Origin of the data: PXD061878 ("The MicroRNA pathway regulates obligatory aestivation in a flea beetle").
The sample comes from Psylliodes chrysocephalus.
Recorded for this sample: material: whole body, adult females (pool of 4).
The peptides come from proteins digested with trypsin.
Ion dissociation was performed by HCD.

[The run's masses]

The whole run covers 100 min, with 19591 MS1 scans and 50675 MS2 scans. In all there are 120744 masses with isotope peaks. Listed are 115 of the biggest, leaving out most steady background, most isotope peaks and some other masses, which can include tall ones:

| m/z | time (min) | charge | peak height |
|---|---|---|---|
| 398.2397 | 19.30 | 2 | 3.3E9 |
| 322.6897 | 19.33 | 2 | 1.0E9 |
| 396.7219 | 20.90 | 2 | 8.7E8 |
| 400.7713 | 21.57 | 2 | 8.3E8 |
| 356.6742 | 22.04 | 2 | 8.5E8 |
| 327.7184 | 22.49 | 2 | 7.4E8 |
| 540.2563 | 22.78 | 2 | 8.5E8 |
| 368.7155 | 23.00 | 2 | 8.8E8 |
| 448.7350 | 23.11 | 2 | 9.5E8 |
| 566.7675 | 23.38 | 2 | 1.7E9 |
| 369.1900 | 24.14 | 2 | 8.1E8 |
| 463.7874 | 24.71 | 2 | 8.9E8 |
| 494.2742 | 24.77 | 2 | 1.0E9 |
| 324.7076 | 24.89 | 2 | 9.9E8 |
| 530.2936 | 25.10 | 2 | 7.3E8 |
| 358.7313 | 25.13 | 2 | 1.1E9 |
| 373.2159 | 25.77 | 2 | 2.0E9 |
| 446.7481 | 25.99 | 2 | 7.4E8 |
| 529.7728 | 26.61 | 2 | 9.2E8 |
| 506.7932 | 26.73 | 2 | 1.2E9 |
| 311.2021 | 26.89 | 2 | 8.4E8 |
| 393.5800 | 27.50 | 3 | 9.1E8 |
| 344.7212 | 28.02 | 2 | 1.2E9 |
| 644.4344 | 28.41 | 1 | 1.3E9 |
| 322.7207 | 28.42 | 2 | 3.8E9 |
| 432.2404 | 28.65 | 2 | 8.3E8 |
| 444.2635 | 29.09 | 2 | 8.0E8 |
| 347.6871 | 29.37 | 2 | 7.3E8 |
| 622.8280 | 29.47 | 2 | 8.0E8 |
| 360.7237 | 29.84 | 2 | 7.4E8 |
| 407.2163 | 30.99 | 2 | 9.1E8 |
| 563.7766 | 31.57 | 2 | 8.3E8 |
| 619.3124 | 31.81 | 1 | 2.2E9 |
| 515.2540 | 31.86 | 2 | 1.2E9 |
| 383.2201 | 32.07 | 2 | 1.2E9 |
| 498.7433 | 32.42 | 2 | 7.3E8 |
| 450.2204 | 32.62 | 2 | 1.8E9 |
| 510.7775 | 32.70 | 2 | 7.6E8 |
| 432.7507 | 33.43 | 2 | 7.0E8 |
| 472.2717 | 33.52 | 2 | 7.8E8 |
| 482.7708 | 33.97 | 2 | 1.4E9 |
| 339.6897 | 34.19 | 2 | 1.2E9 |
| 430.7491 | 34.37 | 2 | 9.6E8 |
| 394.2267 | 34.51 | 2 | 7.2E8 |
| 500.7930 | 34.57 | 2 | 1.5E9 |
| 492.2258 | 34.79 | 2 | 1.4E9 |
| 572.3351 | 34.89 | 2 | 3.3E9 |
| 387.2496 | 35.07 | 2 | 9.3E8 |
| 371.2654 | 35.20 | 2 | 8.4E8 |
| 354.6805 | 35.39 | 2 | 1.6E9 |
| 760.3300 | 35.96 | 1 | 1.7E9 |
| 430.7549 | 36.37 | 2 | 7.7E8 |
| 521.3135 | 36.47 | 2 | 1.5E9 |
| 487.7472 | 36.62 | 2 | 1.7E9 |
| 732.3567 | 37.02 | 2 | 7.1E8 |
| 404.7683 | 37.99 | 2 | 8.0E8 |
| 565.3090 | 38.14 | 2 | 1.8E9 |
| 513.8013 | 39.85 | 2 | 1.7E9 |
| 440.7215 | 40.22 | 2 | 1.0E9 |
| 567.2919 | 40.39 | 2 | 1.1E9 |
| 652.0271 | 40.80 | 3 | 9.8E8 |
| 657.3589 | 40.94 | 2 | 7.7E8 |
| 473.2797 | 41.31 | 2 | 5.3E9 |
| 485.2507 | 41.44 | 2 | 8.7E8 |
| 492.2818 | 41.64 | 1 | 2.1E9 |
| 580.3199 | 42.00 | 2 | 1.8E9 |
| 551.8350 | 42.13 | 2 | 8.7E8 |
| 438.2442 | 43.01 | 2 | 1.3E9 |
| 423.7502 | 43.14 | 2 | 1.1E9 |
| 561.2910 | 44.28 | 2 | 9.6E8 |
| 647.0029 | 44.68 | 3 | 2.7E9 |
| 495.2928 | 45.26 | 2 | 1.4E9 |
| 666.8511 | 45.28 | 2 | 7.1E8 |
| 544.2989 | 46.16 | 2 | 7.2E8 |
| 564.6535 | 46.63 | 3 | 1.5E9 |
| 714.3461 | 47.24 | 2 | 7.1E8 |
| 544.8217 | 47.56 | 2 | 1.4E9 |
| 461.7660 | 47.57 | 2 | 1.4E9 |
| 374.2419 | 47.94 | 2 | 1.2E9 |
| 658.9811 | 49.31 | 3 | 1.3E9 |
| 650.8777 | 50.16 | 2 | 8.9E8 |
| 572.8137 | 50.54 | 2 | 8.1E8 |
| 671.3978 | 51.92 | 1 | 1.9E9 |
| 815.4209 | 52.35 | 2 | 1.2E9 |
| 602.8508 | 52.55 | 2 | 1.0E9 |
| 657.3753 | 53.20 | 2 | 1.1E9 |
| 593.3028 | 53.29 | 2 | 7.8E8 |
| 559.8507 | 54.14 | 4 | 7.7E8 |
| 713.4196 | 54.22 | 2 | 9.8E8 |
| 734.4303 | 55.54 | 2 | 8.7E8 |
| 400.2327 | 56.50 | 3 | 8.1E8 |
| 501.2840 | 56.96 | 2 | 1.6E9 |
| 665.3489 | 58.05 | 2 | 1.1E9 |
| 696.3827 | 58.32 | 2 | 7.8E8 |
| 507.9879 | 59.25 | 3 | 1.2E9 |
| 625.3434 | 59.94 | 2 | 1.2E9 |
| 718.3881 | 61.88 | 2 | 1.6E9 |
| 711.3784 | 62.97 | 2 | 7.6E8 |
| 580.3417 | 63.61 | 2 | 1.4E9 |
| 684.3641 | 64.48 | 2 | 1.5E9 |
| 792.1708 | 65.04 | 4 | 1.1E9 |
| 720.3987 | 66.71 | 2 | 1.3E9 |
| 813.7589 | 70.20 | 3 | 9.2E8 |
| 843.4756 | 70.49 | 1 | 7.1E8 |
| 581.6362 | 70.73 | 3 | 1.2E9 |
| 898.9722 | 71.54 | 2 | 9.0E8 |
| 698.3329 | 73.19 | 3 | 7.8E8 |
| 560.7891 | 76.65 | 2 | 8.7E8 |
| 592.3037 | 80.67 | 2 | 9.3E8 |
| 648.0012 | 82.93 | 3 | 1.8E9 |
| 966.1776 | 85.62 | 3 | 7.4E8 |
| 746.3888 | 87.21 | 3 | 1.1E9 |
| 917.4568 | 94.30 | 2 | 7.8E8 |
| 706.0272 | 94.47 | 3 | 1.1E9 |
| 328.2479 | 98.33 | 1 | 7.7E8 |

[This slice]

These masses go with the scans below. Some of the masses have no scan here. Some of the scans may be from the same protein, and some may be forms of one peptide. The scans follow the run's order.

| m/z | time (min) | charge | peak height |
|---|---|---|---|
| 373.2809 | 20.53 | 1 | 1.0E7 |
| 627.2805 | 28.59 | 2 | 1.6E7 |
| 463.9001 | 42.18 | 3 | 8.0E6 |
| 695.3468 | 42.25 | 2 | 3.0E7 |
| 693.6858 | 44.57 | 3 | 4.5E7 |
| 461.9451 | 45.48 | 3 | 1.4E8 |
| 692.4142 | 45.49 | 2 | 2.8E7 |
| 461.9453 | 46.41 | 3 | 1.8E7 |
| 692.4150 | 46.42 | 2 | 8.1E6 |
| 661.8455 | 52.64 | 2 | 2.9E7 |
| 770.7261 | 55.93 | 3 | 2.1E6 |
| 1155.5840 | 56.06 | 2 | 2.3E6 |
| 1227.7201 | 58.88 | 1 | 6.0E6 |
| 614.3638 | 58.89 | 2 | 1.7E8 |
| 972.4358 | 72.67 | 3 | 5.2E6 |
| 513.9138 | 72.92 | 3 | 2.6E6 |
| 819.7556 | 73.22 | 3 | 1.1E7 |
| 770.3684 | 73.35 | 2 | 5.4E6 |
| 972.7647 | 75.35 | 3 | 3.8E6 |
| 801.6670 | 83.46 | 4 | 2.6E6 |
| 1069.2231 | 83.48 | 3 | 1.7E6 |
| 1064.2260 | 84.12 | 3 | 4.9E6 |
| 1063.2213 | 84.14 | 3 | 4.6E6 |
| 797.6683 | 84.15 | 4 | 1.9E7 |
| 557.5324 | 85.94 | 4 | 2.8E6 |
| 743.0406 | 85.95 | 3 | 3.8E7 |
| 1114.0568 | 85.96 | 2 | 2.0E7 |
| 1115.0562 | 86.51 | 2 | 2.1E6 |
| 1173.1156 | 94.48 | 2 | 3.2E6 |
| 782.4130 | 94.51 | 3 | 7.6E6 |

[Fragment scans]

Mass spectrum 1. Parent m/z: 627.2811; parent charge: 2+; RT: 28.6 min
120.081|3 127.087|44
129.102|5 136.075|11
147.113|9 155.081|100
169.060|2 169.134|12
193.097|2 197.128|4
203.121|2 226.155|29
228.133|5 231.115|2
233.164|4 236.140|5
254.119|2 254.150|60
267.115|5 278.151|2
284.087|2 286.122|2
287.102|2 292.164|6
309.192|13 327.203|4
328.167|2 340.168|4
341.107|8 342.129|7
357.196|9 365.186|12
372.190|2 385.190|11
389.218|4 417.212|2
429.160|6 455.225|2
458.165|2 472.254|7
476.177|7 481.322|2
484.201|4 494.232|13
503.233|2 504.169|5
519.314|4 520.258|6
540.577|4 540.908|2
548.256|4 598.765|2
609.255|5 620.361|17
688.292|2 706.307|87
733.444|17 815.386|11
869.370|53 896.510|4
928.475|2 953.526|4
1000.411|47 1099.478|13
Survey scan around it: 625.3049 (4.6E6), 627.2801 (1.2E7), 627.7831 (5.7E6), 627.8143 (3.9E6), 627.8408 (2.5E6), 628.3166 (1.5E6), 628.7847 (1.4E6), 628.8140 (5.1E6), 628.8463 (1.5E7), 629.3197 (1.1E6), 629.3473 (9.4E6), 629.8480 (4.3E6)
Sequence: GPVMYPDESMK [99%]
Protein: Complex I-49kD (PSYICH_LOCUS192, A0A9P0CHT5)
Interpreted peaks:
  147.11 y1
  278.15 y2
  365.19 y3
  494.23 y4
  609.26 y5
  706.31 y6
  869.37 y7
  1000.41 y8
  1099.48 y9
  598.77 y10^2+
  155.08 b2
  254.15 b3
  385.19 b4
  548.26 b5
  129.10 y1-H2O
  688.29 y6-H2O
  236.14 b3-H2O
  127.09 a2
  226.16 a3
  357.20 a4
  520.26 a5
  169.13 int. PV-CO
  197.13 int. PV
  203.12 int. VM-CO
  231.12 int. VM
  328.17 int. PVM
  342.13 int. PDE
  429.16 int. PDES
  136.08 immonium Y
Probably mixed in: GGIVLPEQAQDK (2+), giving b3 228.13, b4 327.20, y7 815.39, y8 928.48

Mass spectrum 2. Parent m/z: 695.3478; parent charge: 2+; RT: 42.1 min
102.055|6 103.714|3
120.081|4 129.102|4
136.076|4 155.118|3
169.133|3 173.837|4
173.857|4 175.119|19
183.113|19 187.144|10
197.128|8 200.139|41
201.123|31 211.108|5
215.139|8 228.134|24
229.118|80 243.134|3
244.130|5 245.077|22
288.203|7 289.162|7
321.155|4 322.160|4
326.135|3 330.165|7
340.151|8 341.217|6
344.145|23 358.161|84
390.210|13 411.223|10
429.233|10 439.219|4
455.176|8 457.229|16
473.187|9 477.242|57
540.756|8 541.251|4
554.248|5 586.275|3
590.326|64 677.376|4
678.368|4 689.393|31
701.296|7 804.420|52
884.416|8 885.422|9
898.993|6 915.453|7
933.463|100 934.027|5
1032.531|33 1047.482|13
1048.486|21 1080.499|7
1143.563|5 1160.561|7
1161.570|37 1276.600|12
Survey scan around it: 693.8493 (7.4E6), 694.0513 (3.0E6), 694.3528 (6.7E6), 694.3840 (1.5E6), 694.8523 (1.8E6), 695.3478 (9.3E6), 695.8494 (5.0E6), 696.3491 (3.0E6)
Sequence: LDEVEDVLSTNR [99%]
Protein: Complex I-49kD (PSYICH_LOCUS192, A0A9P0CHT5)
Interpreted peaks:
  175.12 y1
  289.16 y2
  390.21 y3
  477.24 y4
  590.33 y5
  689.39 y6
  804.42 y7
  933.46 y8
  1032.53 y9
  1161.57 y10
  1276.60 y11
  229.12 b2
  358.16 b3
  457.23 b4
  586.28 b5
  701.30 b6
  915.45 y8-H2O
  1143.56 y10-H2O
  211.11 b2-H2O
  340.15 b3-H2O
  439.22 b4-H2O
  201.12 a2
  330.17 a3
  429.23 a4
  245.08 int. DE
  326.14 int. DEV-H2O
  344.15 int. DEV
  473.19 int. DEVE
  102.06 immonium E

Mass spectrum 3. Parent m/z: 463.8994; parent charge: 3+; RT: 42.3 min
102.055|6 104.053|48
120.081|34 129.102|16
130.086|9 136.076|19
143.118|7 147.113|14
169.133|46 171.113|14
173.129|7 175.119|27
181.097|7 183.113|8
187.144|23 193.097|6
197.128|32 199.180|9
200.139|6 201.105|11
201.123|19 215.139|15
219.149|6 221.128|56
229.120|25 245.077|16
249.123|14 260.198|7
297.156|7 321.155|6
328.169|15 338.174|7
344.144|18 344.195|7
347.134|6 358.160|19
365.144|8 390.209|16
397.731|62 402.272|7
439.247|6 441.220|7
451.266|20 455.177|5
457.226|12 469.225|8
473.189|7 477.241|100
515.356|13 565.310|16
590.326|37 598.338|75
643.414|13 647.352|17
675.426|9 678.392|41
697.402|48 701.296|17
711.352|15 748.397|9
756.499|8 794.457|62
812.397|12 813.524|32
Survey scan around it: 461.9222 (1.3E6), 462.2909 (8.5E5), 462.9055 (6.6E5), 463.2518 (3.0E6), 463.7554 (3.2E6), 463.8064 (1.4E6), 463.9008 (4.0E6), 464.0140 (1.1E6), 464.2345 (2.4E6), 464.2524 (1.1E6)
The same neutral mass as scan 2, at another charge and at about the same time. Recurring here: scan 2's b2, b3, b4, b6, y1, y3, y4 and y5.
Sequence: LDEVEDVLSTNR [99%]
Protein: Complex I-49kD (PSYICH_LOCUS192, A0A9P0CHT5)
Interpreted peaks:
  175.12 y1
  390.21 y3
  477.24 y4
  590.33 y5
  229.12 b2
  358.16 b3
  457.23 b4
  701.30 b6
  201.12 a2
  344.14 int. DEV
  473.19 int. DEVE
  102.06 immonium E
Probably mixed in: MPVFIYR (2+), giving b3 328.17, y3 451.27, y4 598.34, y5 697.40, y6 794.46

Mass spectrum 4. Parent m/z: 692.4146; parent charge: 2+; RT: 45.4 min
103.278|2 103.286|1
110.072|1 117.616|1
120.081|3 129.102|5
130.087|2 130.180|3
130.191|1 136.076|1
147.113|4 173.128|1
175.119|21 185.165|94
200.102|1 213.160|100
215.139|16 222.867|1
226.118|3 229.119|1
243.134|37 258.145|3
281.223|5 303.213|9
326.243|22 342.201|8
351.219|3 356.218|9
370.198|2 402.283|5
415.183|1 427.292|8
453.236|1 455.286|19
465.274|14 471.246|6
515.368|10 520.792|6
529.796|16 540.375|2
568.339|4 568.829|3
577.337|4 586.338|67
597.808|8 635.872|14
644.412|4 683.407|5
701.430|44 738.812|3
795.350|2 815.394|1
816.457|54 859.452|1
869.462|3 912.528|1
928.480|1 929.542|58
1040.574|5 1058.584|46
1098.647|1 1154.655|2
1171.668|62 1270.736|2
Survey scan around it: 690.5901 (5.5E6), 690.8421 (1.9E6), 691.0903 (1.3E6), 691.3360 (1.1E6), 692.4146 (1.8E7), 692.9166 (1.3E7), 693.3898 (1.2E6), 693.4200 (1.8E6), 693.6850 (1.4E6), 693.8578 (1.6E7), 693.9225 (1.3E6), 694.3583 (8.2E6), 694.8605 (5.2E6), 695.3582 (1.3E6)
Sequence: LVLELDGELVKR [99%]
Protein: Complex I-49kD (PSYICH_LOCUS192, A0A9P0CHT5)
Interpreted peaks:
  175.12 y1
  303.21 y2
  402.28 y3
  515.37 y4
  644.41 y5
  701.43 y6
  351.22 y6^2+
  816.46 y7
  929.54 y8
  465.27 y8^2+
  1058.58 y9
  529.80 y9^2+
  1171.67 y10
  586.34 y10^2+
  1270.74 y11
  635.87 y11^2+
  213.16 b2
  326.24 b3
  455.29 b4
  869.46 b8
  1040.57 y9-H2O
  520.79 y9-H2O^2+
  577.34 y10-H2O^2+
  185.17 a2
  427.29 a4
  215.14 int. LE-CO
  229.12 int. LD
  243.13 int. LE
  342.20 int. VLE
  356.22 int. LEL
  415.18 int. ELDG
  471.25 int. LELD

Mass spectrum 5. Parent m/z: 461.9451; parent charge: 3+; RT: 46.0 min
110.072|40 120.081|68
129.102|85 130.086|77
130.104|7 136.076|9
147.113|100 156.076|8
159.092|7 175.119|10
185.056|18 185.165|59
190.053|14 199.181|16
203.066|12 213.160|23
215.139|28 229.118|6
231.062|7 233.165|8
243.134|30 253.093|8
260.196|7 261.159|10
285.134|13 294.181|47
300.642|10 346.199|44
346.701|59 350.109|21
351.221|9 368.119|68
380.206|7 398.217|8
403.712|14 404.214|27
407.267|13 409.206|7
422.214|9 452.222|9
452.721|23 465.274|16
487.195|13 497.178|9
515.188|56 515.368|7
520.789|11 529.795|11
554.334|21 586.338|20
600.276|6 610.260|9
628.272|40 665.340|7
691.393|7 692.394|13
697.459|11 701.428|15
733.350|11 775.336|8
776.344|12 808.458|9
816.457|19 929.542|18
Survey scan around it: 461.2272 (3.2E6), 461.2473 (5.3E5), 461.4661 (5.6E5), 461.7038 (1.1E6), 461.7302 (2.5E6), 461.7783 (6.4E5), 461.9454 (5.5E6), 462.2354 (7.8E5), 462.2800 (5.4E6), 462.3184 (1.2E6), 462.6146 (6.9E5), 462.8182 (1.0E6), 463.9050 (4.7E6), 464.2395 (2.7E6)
The same neutral mass as scan 4, at another charge. The peaks in common include that scan's y4, y6, y6^2+, y7, y8, y8^2+, y9^2+ and y10^2+.
Sequence: LVLELDGELVKR [99%]
Protein: Complex I-49kD (PSYICH_LOCUS192, A0A9P0CHT5)
Interpreted peaks:
  175.12 y1
  515.37 y4
  701.43 y6
  351.22 y6^2+
  816.46 y7
  929.54 y8
  465.27 y8^2+
  529.80 y9^2+
  586.34 y10^2+
  213.16 b2
  520.79 y9-H2O^2+
  185.17 a2

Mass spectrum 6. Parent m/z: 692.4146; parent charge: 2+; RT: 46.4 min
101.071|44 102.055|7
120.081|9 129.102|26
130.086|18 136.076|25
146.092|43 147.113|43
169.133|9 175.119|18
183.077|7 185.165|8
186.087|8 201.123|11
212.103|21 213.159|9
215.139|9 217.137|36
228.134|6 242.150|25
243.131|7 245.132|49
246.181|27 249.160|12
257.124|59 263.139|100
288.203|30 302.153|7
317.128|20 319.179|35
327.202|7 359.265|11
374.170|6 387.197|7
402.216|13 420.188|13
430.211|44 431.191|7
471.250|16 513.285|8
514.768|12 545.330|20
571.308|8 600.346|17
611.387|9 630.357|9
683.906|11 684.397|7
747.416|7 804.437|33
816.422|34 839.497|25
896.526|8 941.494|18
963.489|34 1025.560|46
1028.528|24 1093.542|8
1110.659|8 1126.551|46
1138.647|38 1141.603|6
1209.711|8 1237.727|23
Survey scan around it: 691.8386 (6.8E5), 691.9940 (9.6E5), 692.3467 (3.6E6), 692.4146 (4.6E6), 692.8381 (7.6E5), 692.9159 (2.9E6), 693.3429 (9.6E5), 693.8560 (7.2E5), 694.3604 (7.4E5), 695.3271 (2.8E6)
Sequence: RLVLELDGELVK [99%]
Protein: Complex I-49kD (PSYICH_LOCUS192, A0A9P0CHT5)
Interpreted peaks:
  147.11 y1
  246.18 y2
  359.27 y3
  545.33 y5
  611.39 b5
  839.50 b7
  896.53 b8
  1025.56 b9
  513.29 b9^2+
  1138.65 b10
  129.10 y1-H2O
  130.09 y1-NH3
  1209.71 y11-H2O
  1110.66 a10
  683.91 prec-NH3^2+
  102.06 immonium E

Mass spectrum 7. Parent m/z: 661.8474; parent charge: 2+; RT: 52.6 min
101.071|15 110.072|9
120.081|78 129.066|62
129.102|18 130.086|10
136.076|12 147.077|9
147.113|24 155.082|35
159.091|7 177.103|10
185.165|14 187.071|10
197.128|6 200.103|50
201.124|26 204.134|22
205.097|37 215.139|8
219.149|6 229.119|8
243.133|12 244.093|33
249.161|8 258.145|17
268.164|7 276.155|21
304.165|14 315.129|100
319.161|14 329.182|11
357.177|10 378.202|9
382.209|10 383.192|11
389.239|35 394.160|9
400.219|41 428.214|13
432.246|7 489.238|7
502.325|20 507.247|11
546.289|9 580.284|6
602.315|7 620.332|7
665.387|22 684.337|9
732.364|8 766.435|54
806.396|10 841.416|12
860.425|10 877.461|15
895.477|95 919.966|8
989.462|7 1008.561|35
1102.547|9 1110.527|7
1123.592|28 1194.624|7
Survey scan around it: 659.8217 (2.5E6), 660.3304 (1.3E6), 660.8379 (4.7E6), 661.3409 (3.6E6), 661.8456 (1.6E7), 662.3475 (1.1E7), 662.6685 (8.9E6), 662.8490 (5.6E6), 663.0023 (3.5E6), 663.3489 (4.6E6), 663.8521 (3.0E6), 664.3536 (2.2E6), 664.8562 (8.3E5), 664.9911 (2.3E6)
Sequence: no peptide assigned

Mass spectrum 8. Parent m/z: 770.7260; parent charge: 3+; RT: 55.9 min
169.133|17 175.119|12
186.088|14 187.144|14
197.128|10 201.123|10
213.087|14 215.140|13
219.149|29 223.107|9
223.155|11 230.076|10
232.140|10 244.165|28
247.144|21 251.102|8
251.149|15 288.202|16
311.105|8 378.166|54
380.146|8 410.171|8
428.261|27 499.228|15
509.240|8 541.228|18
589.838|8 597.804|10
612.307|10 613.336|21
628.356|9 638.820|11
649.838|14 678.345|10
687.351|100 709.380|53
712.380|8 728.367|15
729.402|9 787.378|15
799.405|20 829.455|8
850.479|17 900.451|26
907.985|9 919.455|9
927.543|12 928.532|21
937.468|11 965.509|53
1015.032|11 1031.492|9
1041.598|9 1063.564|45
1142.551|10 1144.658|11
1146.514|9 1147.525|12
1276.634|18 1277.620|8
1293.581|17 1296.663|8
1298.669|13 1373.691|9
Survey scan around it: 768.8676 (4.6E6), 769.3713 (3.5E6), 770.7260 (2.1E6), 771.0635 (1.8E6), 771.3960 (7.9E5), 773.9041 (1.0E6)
Sequence: LFTQGYQVPPGETYTAIEAPK [90%]
Protein: Complex I-49kD (PSYICH_LOCUS192, A0A9P0CHT5)
Interpreted peaks:
  244.17 y2
  628.36 y6
  729.40 y7
  1276.63 y12
  638.82 y12^2+
  1373.69 y13
  687.35 y13^2+
  937.47 b8
  712.38 y7-NH3
  678.35 y13-H2O^2+
  728.37 y14-NH3^2+
  919.46 b8-H2O

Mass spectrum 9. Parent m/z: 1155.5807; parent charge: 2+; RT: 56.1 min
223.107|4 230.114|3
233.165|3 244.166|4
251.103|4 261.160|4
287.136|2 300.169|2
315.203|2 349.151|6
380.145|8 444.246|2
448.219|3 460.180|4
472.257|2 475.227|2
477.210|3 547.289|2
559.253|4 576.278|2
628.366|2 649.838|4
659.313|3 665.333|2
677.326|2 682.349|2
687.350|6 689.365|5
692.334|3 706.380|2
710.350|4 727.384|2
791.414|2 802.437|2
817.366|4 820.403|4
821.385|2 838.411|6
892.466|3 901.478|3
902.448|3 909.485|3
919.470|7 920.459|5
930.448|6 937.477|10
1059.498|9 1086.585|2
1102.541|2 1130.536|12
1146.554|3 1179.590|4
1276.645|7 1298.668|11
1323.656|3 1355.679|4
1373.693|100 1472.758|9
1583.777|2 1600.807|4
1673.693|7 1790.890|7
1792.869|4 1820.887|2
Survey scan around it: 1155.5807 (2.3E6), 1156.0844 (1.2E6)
Same neutral mass as scan 8, in a different charge state and at about the same time. Shared peaks include that scan's b8, y2, y6, y12, y13 and y13^2+.
Sequence: LFTQGYQVPPGETYTAIEAPK [90%]
Protein: Complex I-49kD (PSYICH_LOCUS192, A0A9P0CHT5)
Interpreted peaks:
  244.17 y2
  315.20 y3
  444.25 y4
  628.37 y6
  892.47 y8
  1179.59 y11
  1276.65 y12
  1373.69 y13
  687.35 y13^2+
  1472.76 y14
  1600.81 y15
  1820.89 y17
  261.16 b2
  547.29 b5
  710.35 b6
  838.41 b7
  937.48 b8
  1355.68 y13-H2O
  1583.78 y15-NH3
  902.45 y17-NH3^2+
  472.26 b4-H2O
  692.33 b6-H2O
  820.40 b7-H2O
  821.39 b7-NH3
  919.47 b8-H2O
  920.46 b8-NH3
  233.17 a2
  909.49 a8
  230.11 int. TQ
  287.14 int. TQG
  349.15 int. QGY
  448.22 int. GYQV
  477.21 int. QGYQ

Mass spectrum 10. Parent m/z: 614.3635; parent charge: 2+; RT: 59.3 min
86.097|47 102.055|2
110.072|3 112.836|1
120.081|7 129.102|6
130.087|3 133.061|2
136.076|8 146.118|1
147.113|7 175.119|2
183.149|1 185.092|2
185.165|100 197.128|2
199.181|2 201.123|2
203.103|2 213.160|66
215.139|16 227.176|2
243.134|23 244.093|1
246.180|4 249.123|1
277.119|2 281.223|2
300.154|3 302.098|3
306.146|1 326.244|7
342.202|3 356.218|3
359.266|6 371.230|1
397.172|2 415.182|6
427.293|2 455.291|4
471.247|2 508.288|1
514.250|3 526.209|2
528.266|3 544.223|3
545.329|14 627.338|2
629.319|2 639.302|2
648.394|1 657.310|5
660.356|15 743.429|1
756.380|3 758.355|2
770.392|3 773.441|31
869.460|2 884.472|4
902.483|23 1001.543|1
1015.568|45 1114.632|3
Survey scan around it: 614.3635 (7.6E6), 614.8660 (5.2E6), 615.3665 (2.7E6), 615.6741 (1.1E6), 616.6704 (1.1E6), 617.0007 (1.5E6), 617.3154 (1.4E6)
Compared with scan 5, this peptide measures about 156.10 Da lighter. Recurring here: that scan's b2. Moved by the same mass, divided by the ion's charge: that scan's y4 to 359.27 (y3 here), y6 to 545.33 (y5 here), y7 to 660.36 (y6 here), y8 to 773.44 (y7 here), y10^2+ to 508.29 (y9^2+ here).
Sequence: LVLELDGELVK [99%]
Protein: Complex I-49kD (PSYICH_LOCUS192, A0A9P0CHT5)
Interpreted peaks:
  147.11 y1
  246.18 y2
  359.27 y3
  545.33 y5
  660.36 y6
  773.44 y7
  902.48 y8
  1015.57 y9
  508.29 y9^2+
  1114.63 y10
  213.16 b2
  326.24 b3
  455.29 b4
  869.46 b8
  129.10 y1-H2O
  130.09 y1-NH3
  884.47 y8-H2O
  185.17 a2
  427.29 a4
  215.14 int. LE-CO
  243.13 int. LE
  300.15 int. GEL
  302.10 int. DGE
  342.20 int. VLE
  356.22 int. LEL
  415.18 int. ELDG
  471.25 int. LELD
  86.10 immonium L/I
  102.06 immonium E

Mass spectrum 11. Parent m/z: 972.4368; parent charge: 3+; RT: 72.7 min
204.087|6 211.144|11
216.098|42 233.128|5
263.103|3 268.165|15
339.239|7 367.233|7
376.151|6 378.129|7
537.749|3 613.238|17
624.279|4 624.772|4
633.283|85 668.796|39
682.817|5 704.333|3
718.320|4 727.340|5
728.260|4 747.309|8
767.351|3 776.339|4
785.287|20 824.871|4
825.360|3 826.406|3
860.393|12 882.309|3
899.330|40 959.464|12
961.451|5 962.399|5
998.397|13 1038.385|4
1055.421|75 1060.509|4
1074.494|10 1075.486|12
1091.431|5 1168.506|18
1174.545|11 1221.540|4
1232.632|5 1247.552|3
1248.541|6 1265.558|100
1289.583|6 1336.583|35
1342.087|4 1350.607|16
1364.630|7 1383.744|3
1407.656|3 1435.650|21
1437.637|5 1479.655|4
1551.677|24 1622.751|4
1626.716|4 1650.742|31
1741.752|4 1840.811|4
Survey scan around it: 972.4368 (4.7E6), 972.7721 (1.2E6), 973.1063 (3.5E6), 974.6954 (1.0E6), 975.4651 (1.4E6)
Sequence: SQPYDAYHLVDFDVPIGVNGDC[Carbamidomethyl]YDR [99%]
Protein: Complex I-49kD (PSYICH_LOCUS192, A0A9P0CHT5)
Interpreted peaks:
  613.24 y4
  728.26 y5
  785.29 y6
  899.33 y7
  998.40 y8
  1055.42 y9
  1168.51 y10
  1265.56 y11
  633.28 y11^2+
  1364.63 y12
  682.82 y12^2+
  1479.66 y13
  1626.72 y14
  1741.75 y15
  1840.81 y16
  1350.61 y23^2+
  216.10 b2
  962.40 b8
  1075.49 b9
  1174.55 b10
  1289.58 b11
  1551.68 b13
  776.34 b13^2+
  1650.74 b14
  959.46 b17^2+
  882.31 y7-NH3
  1038.39 y9-NH3
  1247.55 y11-H2O
  1248.54 y11-NH3
  624.28 y11-H2O^2+
  624.77 y11-NH3^2+
  1342.09 y23-NH3^2+
  1622.75 a14
  211.14 int. PI
  263.10 int. DF
  268.17 int. PIG
  367.23 int. VPIG
  376.15 int. PYD
  378.13 int. DFD
  747.31 int. PYDAYH

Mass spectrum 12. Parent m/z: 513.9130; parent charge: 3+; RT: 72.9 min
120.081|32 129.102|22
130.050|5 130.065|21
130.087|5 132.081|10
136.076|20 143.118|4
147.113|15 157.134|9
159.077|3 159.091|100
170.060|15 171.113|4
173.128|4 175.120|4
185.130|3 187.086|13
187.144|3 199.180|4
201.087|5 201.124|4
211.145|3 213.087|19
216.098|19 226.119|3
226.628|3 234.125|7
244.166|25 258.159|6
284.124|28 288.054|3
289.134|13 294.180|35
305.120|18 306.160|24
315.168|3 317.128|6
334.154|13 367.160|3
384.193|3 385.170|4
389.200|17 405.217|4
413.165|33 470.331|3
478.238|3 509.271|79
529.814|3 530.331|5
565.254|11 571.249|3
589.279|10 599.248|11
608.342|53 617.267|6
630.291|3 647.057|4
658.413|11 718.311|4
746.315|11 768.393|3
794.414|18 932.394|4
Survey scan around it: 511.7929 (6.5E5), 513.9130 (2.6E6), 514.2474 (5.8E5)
Sequence: WFPDAEWVSQFK [99%]
Protein: Complex I-49kD (PSYICH_LOCUS192, A0A9P0CHT5)
Interpreted peaks:
  147.11 y1
  294.18 y2
  509.27 y4
  608.34 y5
  794.41 y6
  334.15 b2
  617.27 b5
  746.32 b6
  932.39 b7
  129.10 y1-H2O
  130.09 y1-NH3
  405.22 y3-NH3
  389.20 y6-NH3^2+
  306.16 a2
  589.28 a5
  201.09 int. AE
  213.09 int. PD
  216.10 int. SQ
  284.12 int. PDA
  315.17 int. VSQ
  413.17 int. PDAE
  599.25 int. PDAEW
  120.08 immonium F
  159.09 immonium W

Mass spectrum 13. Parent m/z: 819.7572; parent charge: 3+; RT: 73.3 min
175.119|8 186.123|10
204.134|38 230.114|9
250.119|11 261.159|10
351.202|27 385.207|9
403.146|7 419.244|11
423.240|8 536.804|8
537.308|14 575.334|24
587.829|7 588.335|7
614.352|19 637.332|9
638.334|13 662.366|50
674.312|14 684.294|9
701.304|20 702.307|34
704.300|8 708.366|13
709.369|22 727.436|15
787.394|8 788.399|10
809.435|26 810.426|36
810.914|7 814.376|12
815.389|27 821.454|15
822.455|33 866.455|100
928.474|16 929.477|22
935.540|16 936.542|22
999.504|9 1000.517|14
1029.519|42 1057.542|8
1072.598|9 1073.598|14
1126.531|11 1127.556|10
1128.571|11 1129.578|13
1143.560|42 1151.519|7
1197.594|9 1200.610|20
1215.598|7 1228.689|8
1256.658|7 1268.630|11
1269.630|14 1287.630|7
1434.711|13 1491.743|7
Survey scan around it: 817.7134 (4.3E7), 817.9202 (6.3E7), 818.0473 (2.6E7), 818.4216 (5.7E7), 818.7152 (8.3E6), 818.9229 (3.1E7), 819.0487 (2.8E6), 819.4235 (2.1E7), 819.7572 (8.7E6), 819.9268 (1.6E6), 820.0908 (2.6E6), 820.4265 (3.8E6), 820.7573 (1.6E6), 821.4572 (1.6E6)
Sequence: TKDIGVISAEDALNYGFSGVMLR as its M+1 isotope [99%]
Protein: Complex I-49kD (PSYICH_LOCUS192, A0A9P0CHT5)
Interpreted peaks:
  175.12 y1
  419.24 y3
  575.33 y5
  662.37 y6
  809.44 y7
  866.46 y8
  1029.52 y9
  1143.56 y10
  614.35 b6
  727.44 b7
  1129.58 b11
  1200.61 b12
  1126.53 y10-NH3
  787.39 b15-NH3^2+
  385.21 int. DIGV
  403.15 int. SAED

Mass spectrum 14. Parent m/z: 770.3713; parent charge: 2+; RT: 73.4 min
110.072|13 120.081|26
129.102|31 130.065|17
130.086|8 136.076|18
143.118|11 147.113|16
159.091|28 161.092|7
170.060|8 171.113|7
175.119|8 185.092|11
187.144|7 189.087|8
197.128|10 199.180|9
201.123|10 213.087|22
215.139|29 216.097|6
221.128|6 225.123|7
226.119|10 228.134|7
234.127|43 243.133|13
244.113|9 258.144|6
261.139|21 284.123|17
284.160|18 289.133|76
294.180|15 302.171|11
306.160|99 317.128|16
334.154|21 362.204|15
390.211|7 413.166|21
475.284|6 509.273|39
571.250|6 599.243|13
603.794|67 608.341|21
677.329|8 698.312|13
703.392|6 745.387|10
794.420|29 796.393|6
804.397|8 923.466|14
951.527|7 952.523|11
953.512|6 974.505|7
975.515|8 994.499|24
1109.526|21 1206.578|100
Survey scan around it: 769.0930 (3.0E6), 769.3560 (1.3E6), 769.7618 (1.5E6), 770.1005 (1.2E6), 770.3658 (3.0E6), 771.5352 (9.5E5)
Same neutral mass as scan 12, at another charge and at about the same time. Recurring here: scan 12's b2, y1, y2, y4, y5 and y6.
Sequence: WFPDAEWVSQFK [90%]
Protein: Complex I-49kD (PSYICH_LOCUS192, A0A9P0CHT5)
Interpreted peaks:
  147.11 y1
  294.18 y2
  509.27 y4
  608.34 y5
  794.42 y6
  923.47 y7
  994.50 y8
  1109.53 y9
  1206.58 y10
  603.79 y10^2+
  677.33 y11^2+
  334.15 b2
  129.10 y1-H2O
  130.09 y1-NH3
  306.16 a2
  185.09 int. PD-CO
  213.09 int. PD
  216.10 int. SQ
  284.12 int. PDA
  413.17 int. PDAE
  599.24 int. PDAEW
  698.31 int. PDAEWV
  120.08 immonium F
  159.09 immonium W

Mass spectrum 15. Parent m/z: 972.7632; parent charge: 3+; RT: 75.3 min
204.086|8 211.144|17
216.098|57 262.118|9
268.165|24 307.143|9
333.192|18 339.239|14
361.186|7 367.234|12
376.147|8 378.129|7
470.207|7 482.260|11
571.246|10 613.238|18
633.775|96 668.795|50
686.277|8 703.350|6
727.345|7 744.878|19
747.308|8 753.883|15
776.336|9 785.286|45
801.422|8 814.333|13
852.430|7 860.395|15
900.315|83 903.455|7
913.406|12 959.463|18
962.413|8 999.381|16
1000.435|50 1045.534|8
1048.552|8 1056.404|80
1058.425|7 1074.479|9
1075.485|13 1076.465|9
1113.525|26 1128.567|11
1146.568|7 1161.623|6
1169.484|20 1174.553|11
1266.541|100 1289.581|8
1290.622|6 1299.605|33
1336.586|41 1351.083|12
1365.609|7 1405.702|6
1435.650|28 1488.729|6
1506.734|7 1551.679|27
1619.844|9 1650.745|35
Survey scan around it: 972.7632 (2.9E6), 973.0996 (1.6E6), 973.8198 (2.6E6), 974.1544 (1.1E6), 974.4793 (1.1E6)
Against scan 11, the neutral mass is about 0.98 Da heavier. Shared peaks include scan 11's b10, b11, b13, b13^2+, b14, b17^2+, y4 and y6. Shifted by that mass: that scan's y7 to 900.32, y8 to 999.38, y9 to 1056.40, y10 to 1169.48, y11 to 1266.54.
Sequence: SQPYDAYHLVDFDVPIGVN[Deamidated]GDC[Carbamidomethyl]YDR [99%]
Protein: Complex I-49kD (PSYICH_LOCUS192, A0A9P0CHT5)
Interpreted peaks:
  613.24 y4
  785.29 y6
  900.32 y7
  999.38 y8
  1056.40 y9
  1169.48 y10
  1266.54 y11
  633.78 y11^2+
  1365.61 y12
  1351.08 y23^2+
  216.10 b2
  1075.49 b9
  1174.55 b10
  1289.58 b11
  1551.68 b13
  776.34 b13^2+
  1650.75 b14
  959.46 b17^2+
  211.14 int. PI
  268.17 int. PIG
  367.23 int. VPIG
  376.15 int. PYD
  378.13 int. DFD
  482.26 int. PIGVN[Deamidated]
  747.31 int. PYDAYH

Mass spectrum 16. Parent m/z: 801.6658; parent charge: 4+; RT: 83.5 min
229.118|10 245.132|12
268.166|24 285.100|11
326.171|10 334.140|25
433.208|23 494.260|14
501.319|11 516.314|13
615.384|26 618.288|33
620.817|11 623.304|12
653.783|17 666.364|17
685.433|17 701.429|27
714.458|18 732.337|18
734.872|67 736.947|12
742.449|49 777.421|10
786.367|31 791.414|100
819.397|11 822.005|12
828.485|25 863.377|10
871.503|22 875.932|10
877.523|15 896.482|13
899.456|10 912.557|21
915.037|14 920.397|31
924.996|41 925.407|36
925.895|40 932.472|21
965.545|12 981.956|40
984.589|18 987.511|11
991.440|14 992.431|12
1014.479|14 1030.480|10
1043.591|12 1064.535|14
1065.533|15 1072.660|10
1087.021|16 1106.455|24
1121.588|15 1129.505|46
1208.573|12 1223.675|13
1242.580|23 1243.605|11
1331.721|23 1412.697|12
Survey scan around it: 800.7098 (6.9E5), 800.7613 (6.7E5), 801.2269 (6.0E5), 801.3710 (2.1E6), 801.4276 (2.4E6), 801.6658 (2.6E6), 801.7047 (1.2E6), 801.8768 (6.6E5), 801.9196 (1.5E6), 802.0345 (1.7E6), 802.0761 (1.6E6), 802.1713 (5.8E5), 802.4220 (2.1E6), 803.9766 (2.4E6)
Sequence: M[Oxidation]HAAYIRPGGVALDLPLGLLDDIYEFAEK [90%]
Protein: Complex I-49kD (PSYICH_LOCUS192, A0A9P0CHT5)
Interpreted peaks:
  494.26 y4
  623.30 y5
  786.37 y6
  899.46 y7
  1014.48 y8
  1129.51 y9
  1242.58 y10
  1412.70 y12
  285.10 b2
  620.82 b12^2+
  734.87 b14^2+
  791.41 b15^2+
  896.48 b17^2+
  925.00 b18^2+
  268.17 int. PLG
  326.17 int. DLP
Probably mixed in: IVGFAEVGVDPLC[Carbamidomethyl]MGIGPIGAVTK (3+), giving y8 742.45, y10 912.56, b10 987.51, y11 1043.59

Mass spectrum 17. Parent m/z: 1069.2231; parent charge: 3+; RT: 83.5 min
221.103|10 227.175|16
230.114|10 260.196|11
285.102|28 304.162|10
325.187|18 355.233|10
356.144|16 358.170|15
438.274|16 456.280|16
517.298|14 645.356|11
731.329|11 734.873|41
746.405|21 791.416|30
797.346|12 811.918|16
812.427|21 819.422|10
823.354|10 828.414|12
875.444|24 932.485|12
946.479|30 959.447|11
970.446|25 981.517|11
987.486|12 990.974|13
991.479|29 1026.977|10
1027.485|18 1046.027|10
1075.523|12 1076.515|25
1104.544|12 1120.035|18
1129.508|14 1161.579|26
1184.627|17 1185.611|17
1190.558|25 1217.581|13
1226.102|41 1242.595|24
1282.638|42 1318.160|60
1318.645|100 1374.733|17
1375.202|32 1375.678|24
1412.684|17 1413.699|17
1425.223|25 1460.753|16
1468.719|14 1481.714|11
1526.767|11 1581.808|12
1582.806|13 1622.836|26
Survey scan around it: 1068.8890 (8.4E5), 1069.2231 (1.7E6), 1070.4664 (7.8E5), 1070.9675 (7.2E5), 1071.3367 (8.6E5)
Sequence: M[Oxidation]HAAYIRPGGVALDLPLGLLDDIYEFAEK as its M+2 isotope [90%]; ILQTLALENNMVIISTILERDENFEER as its M+2 isotope [5%]
Different peptides fit this precursor.
Protein: Complex I-49kD (PSYICH_LOCUS192, A0A9P0CHT5)
Interpreted peaks (best match):
  1129.51 y9
  1242.60 y10
  1412.68 y12
  1622.84 y14
  811.92 y14^2+
  285.10 b2
  356.14 b3
  1468.72 b14
  734.87 b14^2+
  1581.81 b15
  791.42 b15^2+
  981.52 b19^2+
  221.10 b2-CH4SO
  812.43 y14^2+ isotope
  1413.70 y12 isotope
  1582.81 b15 isotope

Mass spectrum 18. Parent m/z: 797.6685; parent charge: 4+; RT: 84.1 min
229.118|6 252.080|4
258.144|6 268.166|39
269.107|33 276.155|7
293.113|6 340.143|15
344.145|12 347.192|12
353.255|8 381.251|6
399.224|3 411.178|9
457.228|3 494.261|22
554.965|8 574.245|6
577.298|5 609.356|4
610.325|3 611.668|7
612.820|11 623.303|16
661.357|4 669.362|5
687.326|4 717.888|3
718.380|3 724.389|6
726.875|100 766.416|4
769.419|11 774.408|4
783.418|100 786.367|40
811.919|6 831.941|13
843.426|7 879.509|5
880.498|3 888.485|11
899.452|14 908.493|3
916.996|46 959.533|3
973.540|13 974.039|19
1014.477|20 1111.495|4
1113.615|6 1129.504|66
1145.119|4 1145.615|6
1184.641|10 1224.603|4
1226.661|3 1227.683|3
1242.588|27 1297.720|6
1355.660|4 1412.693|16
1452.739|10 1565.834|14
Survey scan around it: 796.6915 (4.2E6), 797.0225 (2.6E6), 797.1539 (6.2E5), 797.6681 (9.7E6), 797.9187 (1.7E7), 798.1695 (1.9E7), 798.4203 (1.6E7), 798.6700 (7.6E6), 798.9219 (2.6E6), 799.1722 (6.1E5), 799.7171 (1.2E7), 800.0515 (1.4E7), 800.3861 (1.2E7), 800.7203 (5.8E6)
Relative to scan 16, this peptide measures about 15.99 Da lighter. Recurring here: that scan's y4, y5, y6, y7, y8, y9, y10 and y12. Shifted by that mass, divided by the ion's charge: that scan's b2 to 269.11, b12^2+ to 612.82, b14^2+ to 726.88, b15^2+ to 783.42, b17^2+ to 888.49.
Sequence: MHAAYIRPGGVALDLPLGLLDDIYEFAEK [99%]
Protein: Complex I-49kD (PSYICH_LOCUS192, A0A9P0CHT5)
Interpreted peaks:
  276.16 y2
  347.19 y3
  494.26 y4
  623.30 y5
  786.37 y6
  899.45 y7
  1014.48 y8
  1129.50 y9
  1242.59 y10
  1412.69 y12
  811.92 y14^2+
  269.11 b2
  340.14 b3
  411.18 b4
  574.25 b5
  687.33 b6
  843.43 b7
  577.30 b11^2+
  612.82 b12^2+
  669.36 b13^2+
  1452.74 b14
  726.88 b14^2+
  1565.83 b15
  783.42 b15^2+
  831.94 b16^2+
  554.97 b16^3+
  888.49 b17^2+
  917.00 b18^2+
  611.67 b18^3+
  973.54 b19^2+
  258.14 y2-H2O
  1111.50 y9-H2O
  774.41 b15-H2O^2+
  229.12 int. LD
  268.17 int. PLG
  293.11 int. YE
  344.15 int. LDD
  381.25 int. LPLG
  399.22 int. VALD
  457.23 int. LLDD
  609.36 int. PLGLLD
  974.04 b19^2+ isotope

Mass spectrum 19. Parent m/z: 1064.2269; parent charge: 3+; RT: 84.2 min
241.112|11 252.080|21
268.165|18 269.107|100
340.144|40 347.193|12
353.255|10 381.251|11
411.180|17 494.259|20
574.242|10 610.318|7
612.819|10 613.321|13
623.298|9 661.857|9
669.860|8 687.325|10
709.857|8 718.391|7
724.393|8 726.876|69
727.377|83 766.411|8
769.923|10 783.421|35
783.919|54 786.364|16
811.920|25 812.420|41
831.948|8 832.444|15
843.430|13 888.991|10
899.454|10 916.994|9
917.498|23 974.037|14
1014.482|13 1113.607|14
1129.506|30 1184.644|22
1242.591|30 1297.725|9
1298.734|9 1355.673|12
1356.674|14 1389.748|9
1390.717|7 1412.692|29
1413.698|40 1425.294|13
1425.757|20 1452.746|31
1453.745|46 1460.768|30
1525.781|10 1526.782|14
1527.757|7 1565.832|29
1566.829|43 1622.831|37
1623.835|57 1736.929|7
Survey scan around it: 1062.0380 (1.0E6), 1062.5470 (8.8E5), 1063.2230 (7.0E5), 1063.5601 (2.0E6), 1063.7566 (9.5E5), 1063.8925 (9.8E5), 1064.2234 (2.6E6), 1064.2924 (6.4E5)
Sequence: MHAAYIRPGGVALDLPLGLLDDIYEFAEK as its M+3 isotope [99%]
Protein: Complex I-49kD (PSYICH_LOCUS192, A0A9P0CHT5)
Interpreted peaks:
  347.19 y3
  494.26 y4
  623.30 y5
  786.36 y6
  899.45 y7
  1014.48 y8
  1129.51 y9
  1242.59 y10
  1355.67 y11
  1412.69 y12
  1525.78 y13
  1622.83 y14
  811.92 y14^2+
  269.11 b2
  340.14 b3
  411.18 b4
  574.24 b5
  687.33 b6
  843.43 b7
  612.82 b12^2+
  1452.75 b14
  726.88 b14^2+
  1565.83 b15
  783.42 b15^2+
  831.95 b16^2+
  916.99 b18^2+
  241.11 a2
  268.17 int. PLG
  381.25 int. LPLG
  613.32 b12^2+ isotope
  727.38 b14^2+ isotope
  783.92 b15^2+ isotope
  812.42 y14^2+ isotope
  832.44 b16^2+ isotope
  917.50 b18^2+ isotope
  1356.67 y11 isotope
  1413.70 y12 isotope
  1453.75 b14 isotope
  1526.78 y13 isotope
  1566.83 b15 isotope
  1623.84 y14 isotope

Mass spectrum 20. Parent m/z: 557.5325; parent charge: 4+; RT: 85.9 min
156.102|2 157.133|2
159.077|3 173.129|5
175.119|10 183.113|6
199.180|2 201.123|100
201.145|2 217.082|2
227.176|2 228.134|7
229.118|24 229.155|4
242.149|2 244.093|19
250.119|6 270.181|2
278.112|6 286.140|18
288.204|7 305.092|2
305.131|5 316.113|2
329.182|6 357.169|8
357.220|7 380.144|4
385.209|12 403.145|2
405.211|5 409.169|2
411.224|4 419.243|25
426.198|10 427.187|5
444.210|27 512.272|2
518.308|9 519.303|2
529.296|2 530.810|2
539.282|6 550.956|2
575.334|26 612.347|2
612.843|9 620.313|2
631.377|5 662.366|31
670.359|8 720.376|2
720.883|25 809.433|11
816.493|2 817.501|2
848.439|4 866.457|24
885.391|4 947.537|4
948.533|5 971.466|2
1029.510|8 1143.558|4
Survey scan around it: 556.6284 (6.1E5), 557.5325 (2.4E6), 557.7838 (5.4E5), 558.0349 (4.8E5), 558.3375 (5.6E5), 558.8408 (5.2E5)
Sequence: DIGVISAEDALNYGFSGVMLR [99%]
Protein: Complex I-49kD (PSYICH_LOCUS192, A0A9P0CHT5)
Interpreted peaks:
  175.12 y1
  288.20 y2
  419.24 y3
  518.31 y4
  575.33 y5
  662.37 y6
  809.43 y7
  866.46 y8
  1029.51 y9
  1143.56 y10
  229.12 b2
  286.14 b3
  385.21 b4
  971.47 b10
  848.44 y8-H2O
  620.31 y11-NH3^2+
  201.12 a2
  159.08 int. SA
  228.13 int. LN
  250.12 int. NY-CO
  270.18 int. IGV
  278.11 int. NY
  316.11 int. AED
  403.15 int. SAED

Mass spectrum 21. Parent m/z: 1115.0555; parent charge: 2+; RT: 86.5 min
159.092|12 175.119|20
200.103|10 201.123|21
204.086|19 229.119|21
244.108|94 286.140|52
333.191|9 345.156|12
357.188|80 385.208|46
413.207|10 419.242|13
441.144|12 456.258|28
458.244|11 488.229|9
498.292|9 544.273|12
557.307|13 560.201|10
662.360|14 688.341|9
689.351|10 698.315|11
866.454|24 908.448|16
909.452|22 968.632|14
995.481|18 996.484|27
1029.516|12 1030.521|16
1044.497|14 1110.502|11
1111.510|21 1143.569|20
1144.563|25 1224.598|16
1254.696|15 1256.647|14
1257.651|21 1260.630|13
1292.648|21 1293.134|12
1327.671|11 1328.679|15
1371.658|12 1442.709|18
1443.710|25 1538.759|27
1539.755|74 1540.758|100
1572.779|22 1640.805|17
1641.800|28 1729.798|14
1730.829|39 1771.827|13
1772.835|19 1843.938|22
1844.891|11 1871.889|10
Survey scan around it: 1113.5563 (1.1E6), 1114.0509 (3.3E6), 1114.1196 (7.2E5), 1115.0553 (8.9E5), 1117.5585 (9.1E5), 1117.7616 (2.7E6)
Sequence: DIGVISAEDALNYGFSGVMLR as its M+2 isotope [98%]
Protein: Complex I-49kD (PSYICH_LOCUS192, A0A9P0CHT5)
Interpreted peaks:
  175.12 y1
  419.24 y3
  662.36 y6
  866.45 y8
  1029.52 y9
  1143.57 y10
  1256.65 y11
  1327.67 y12
  1442.71 y13
  229.12 b2
  286.14 b3
  385.21 b4
  498.29 b5
  201.12 a2
  1030.52 y9 isotope
  1144.56 y10 isotope
  1257.65 y11 isotope
  1328.68 y12 isotope
  1443.71 y13 isotope

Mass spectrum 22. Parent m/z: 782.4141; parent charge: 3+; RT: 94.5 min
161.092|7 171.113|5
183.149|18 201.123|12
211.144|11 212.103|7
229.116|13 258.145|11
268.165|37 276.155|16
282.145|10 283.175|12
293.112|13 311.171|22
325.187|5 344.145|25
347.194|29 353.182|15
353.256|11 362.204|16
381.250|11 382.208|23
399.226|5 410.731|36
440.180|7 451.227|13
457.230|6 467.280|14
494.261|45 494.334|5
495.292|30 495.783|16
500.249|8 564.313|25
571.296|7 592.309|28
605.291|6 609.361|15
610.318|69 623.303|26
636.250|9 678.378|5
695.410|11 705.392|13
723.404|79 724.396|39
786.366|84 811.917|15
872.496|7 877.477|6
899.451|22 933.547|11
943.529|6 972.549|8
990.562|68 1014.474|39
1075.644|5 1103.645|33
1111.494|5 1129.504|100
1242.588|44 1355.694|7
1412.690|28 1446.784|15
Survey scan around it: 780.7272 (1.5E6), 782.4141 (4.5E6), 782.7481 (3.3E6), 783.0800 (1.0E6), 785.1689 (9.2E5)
Against scan 18, this peptide measures about 842.42 Da lighter. The peaks in common include scan 18's y5, y6, y7, y8, y9, y10, y12 and y14^2+. Shifted by that mass: scan 18's b14 to 610.32 (b7 here), b15 to 723.40 (b8 here).
Sequence: PGGVALDLPLGLLDDIYEFAEK [99%]
Protein: Complex I-49kD (PSYICH_LOCUS192, A0A9P0CHT5)
Interpreted peaks:
  276.16 y2
  347.19 y3
  494.26 y4
  623.30 y5
  786.37 y6
  899.45 y7
  1014.47 y8
  1129.50 y9
  1242.59 y10
  1412.69 y12
  811.92 y14^2+
  212.10 b3
  311.17 b4
  382.21 b5
  495.29 b6
  610.32 b7
  723.40 b8
  933.55 b10
  990.56 b11
  1103.65 b12
  1446.78 b15
  258.15 y2-H2O
  605.29 y5-H2O
  1111.49 y9-H2O
  592.31 b7-H2O
  705.39 b8-H2O
  972.55 b11-H2O
  283.18 a4
  695.41 a8
  1075.64 a12
  171.11 int. VA
  183.15 int. LP-CO
  201.12 int. LD-CO
  211.14 int. LP
  229.12 int. LD
  268.17 int. PLG
  293.11 int. YE
  344.15 int. LDD
  381.25 int. LPLG
  399.23 int. VALD
  440.18 int. YEF
  457.23 int. LLDD
  494.33 int. PLGLL
  609.36 int. PLGLLD

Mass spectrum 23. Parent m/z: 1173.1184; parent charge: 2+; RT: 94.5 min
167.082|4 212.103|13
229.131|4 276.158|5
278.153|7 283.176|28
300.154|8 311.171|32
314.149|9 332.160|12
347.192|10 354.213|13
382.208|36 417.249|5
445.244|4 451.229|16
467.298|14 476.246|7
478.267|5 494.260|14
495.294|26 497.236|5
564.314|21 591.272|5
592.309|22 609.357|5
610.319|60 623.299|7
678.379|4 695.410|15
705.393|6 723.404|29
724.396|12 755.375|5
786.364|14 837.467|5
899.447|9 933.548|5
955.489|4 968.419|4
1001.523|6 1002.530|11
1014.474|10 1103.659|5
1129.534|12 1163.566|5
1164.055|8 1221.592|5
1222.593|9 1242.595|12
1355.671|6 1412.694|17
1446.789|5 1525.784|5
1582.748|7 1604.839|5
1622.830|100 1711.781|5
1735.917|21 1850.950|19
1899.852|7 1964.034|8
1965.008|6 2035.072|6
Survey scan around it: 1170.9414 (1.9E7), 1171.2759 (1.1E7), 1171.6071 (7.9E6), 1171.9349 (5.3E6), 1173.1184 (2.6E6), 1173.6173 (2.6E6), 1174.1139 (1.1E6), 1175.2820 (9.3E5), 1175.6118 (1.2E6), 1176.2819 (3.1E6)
Same neutral mass as scan 22, in a different charge state and at about the same time. Shared peaks include that scan's y3, y4, y5, y6, y7, y8, y10 and y12.
Sequence: PGGVALDLPLGLLDDIYEFAEK [99%]
Protein: Complex I-49kD (PSYICH_LOCUS192, A0A9P0CHT5)
Interpreted peaks:
  276.16 y2
  347.19 y3
  494.26 y4
  623.30 y5
  786.36 y6
  899.45 y7
  1014.47 y8
  1242.60 y10
  1355.67 y11
  1412.69 y12
  1525.78 y13
  1622.83 y14
  1735.92 y15
  1850.95 y16
  1964.03 y17
  2035.07 y18
  212.10 b3
  311.17 b4
  382.21 b5
  495.29 b6
  610.32 b7
  723.40 b8
  933.55 b10
  1103.66 b12
  1446.79 b15
  476.25 y4-H2O
  1604.84 y14-H2O
  592.31 b7-H2O
  705.39 b8-H2O
  283.18 a4
  354.21 a5
  467.30 a6
  695.41 a8
  300.15 int. ALD
  609.36 int. PLGLLD

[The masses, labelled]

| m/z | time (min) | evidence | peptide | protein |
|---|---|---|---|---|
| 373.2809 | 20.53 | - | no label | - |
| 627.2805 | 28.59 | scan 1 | GPVMYPDESMK | Complex I-49kD (A0A9P0CHT5) |
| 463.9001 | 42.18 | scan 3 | LDEVEDVLSTNR | Complex I-49kD (A0A9P0CHT5) |
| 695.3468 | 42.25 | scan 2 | LDEVEDVLSTNR | Complex I-49kD (A0A9P0CHT5) |
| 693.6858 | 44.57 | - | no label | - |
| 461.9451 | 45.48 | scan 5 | LVLELDGELVKR | Complex I-49kD (A0A9P0CHT5) |
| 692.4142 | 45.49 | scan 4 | LVLELDGELVKR | Complex I-49kD (A0A9P0CHT5) |
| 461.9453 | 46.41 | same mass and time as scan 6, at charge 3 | RLVLELDGELVK | Complex I-49kD (A0A9P0CHT5) |
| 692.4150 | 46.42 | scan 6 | RLVLELDGELVK | Complex I-49kD (A0A9P0CHT5) |
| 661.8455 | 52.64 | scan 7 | no label | - |
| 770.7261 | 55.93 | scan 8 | LFTQGYQVPPGETYTAIEAPK | Complex I-49kD (A0A9P0CHT5) |
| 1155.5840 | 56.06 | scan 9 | LFTQGYQVPPGETYTAIEAPK | Complex I-49kD (A0A9P0CHT5) |
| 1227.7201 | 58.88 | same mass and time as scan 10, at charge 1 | LVLELDGELVK | Complex I-49kD (A0A9P0CHT5) |
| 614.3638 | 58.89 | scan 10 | LVLELDGELVK | Complex I-49kD (A0A9P0CHT5) |
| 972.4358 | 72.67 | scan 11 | SQPYDAYHLVDFDVPIGVNGDC[Carbamidomethyl]YDR | Complex I-49kD (A0A9P0CHT5) |
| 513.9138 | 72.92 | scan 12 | WFPDAEWVSQFK | Complex I-49kD (A0A9P0CHT5) |
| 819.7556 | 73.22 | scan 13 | TKDIGVISAEDALNYGFSGVMLR as its M+1 isotope | Complex I-49kD (A0A9P0CHT5) |
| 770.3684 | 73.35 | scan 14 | WFPDAEWVSQFK | Complex I-49kD (A0A9P0CHT5) |
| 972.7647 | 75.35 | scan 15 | SQPYDAYHLVDFDVPIGVN[Deamidated]GDC[Carbamidomethyl]YDR | Complex I-49kD (A0A9P0CHT5) |
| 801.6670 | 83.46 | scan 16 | M[Oxidation]HAAYIRPGGVALDLPLGLLDDIYEFAEK | Complex I-49kD (A0A9P0CHT5) |
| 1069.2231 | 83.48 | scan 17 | M[Oxidation]HAAYIRPGGVALDLPLGLLDDIYEFAEK as its M+2 isotope | Complex I-49kD (A0A9P0CHT5) |
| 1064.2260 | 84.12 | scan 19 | MHAAYIRPGGVALDLPLGLLDDIYEFAEK as its M+3 isotope | Complex I-49kD (A0A9P0CHT5) |
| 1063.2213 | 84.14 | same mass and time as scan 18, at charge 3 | MHAAYIRPGGVALDLPLGLLDDIYEFAEK | Complex I-49kD (A0A9P0CHT5) |
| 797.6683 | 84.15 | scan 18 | MHAAYIRPGGVALDLPLGLLDDIYEFAEK | Complex I-49kD (A0A9P0CHT5) |
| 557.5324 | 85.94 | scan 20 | DIGVISAEDALNYGFSGVMLR | Complex I-49kD (A0A9P0CHT5) |
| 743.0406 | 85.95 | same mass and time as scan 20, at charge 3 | DIGVISAEDALNYGFSGVMLR | Complex I-49kD (A0A9P0CHT5) |
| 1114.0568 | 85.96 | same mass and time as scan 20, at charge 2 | DIGVISAEDALNYGFSGVMLR | Complex I-49kD (A0A9P0CHT5) |
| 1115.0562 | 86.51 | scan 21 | DIGVISAEDALNYGFSGVMLR as its M+2 isotope | Complex I-49kD (A0A9P0CHT5) |
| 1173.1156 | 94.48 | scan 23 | PGGVALDLPLGLLDDIYEFAEK | Complex I-49kD (A0A9P0CHT5) |
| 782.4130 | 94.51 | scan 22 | PGGVALDLPLGLLDDIYEFAEK | Complex I-49kD (A0A9P0CHT5) |

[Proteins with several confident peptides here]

- Scans 1, 2, 3, 4, 5, 6, 8, 9, 10, 11, 12, 13, 14, 15, 16, 17, 18, 19, 20, 21, 22 and 23: 12 peptides of Complex I-49kD (PSYICH_LOCUS192, A0A9P0CHT5). These scans cover residues 39-61, 98-110, 224-252, 257-268, 274-296, 307-331 and 386-406 of its 465 residues.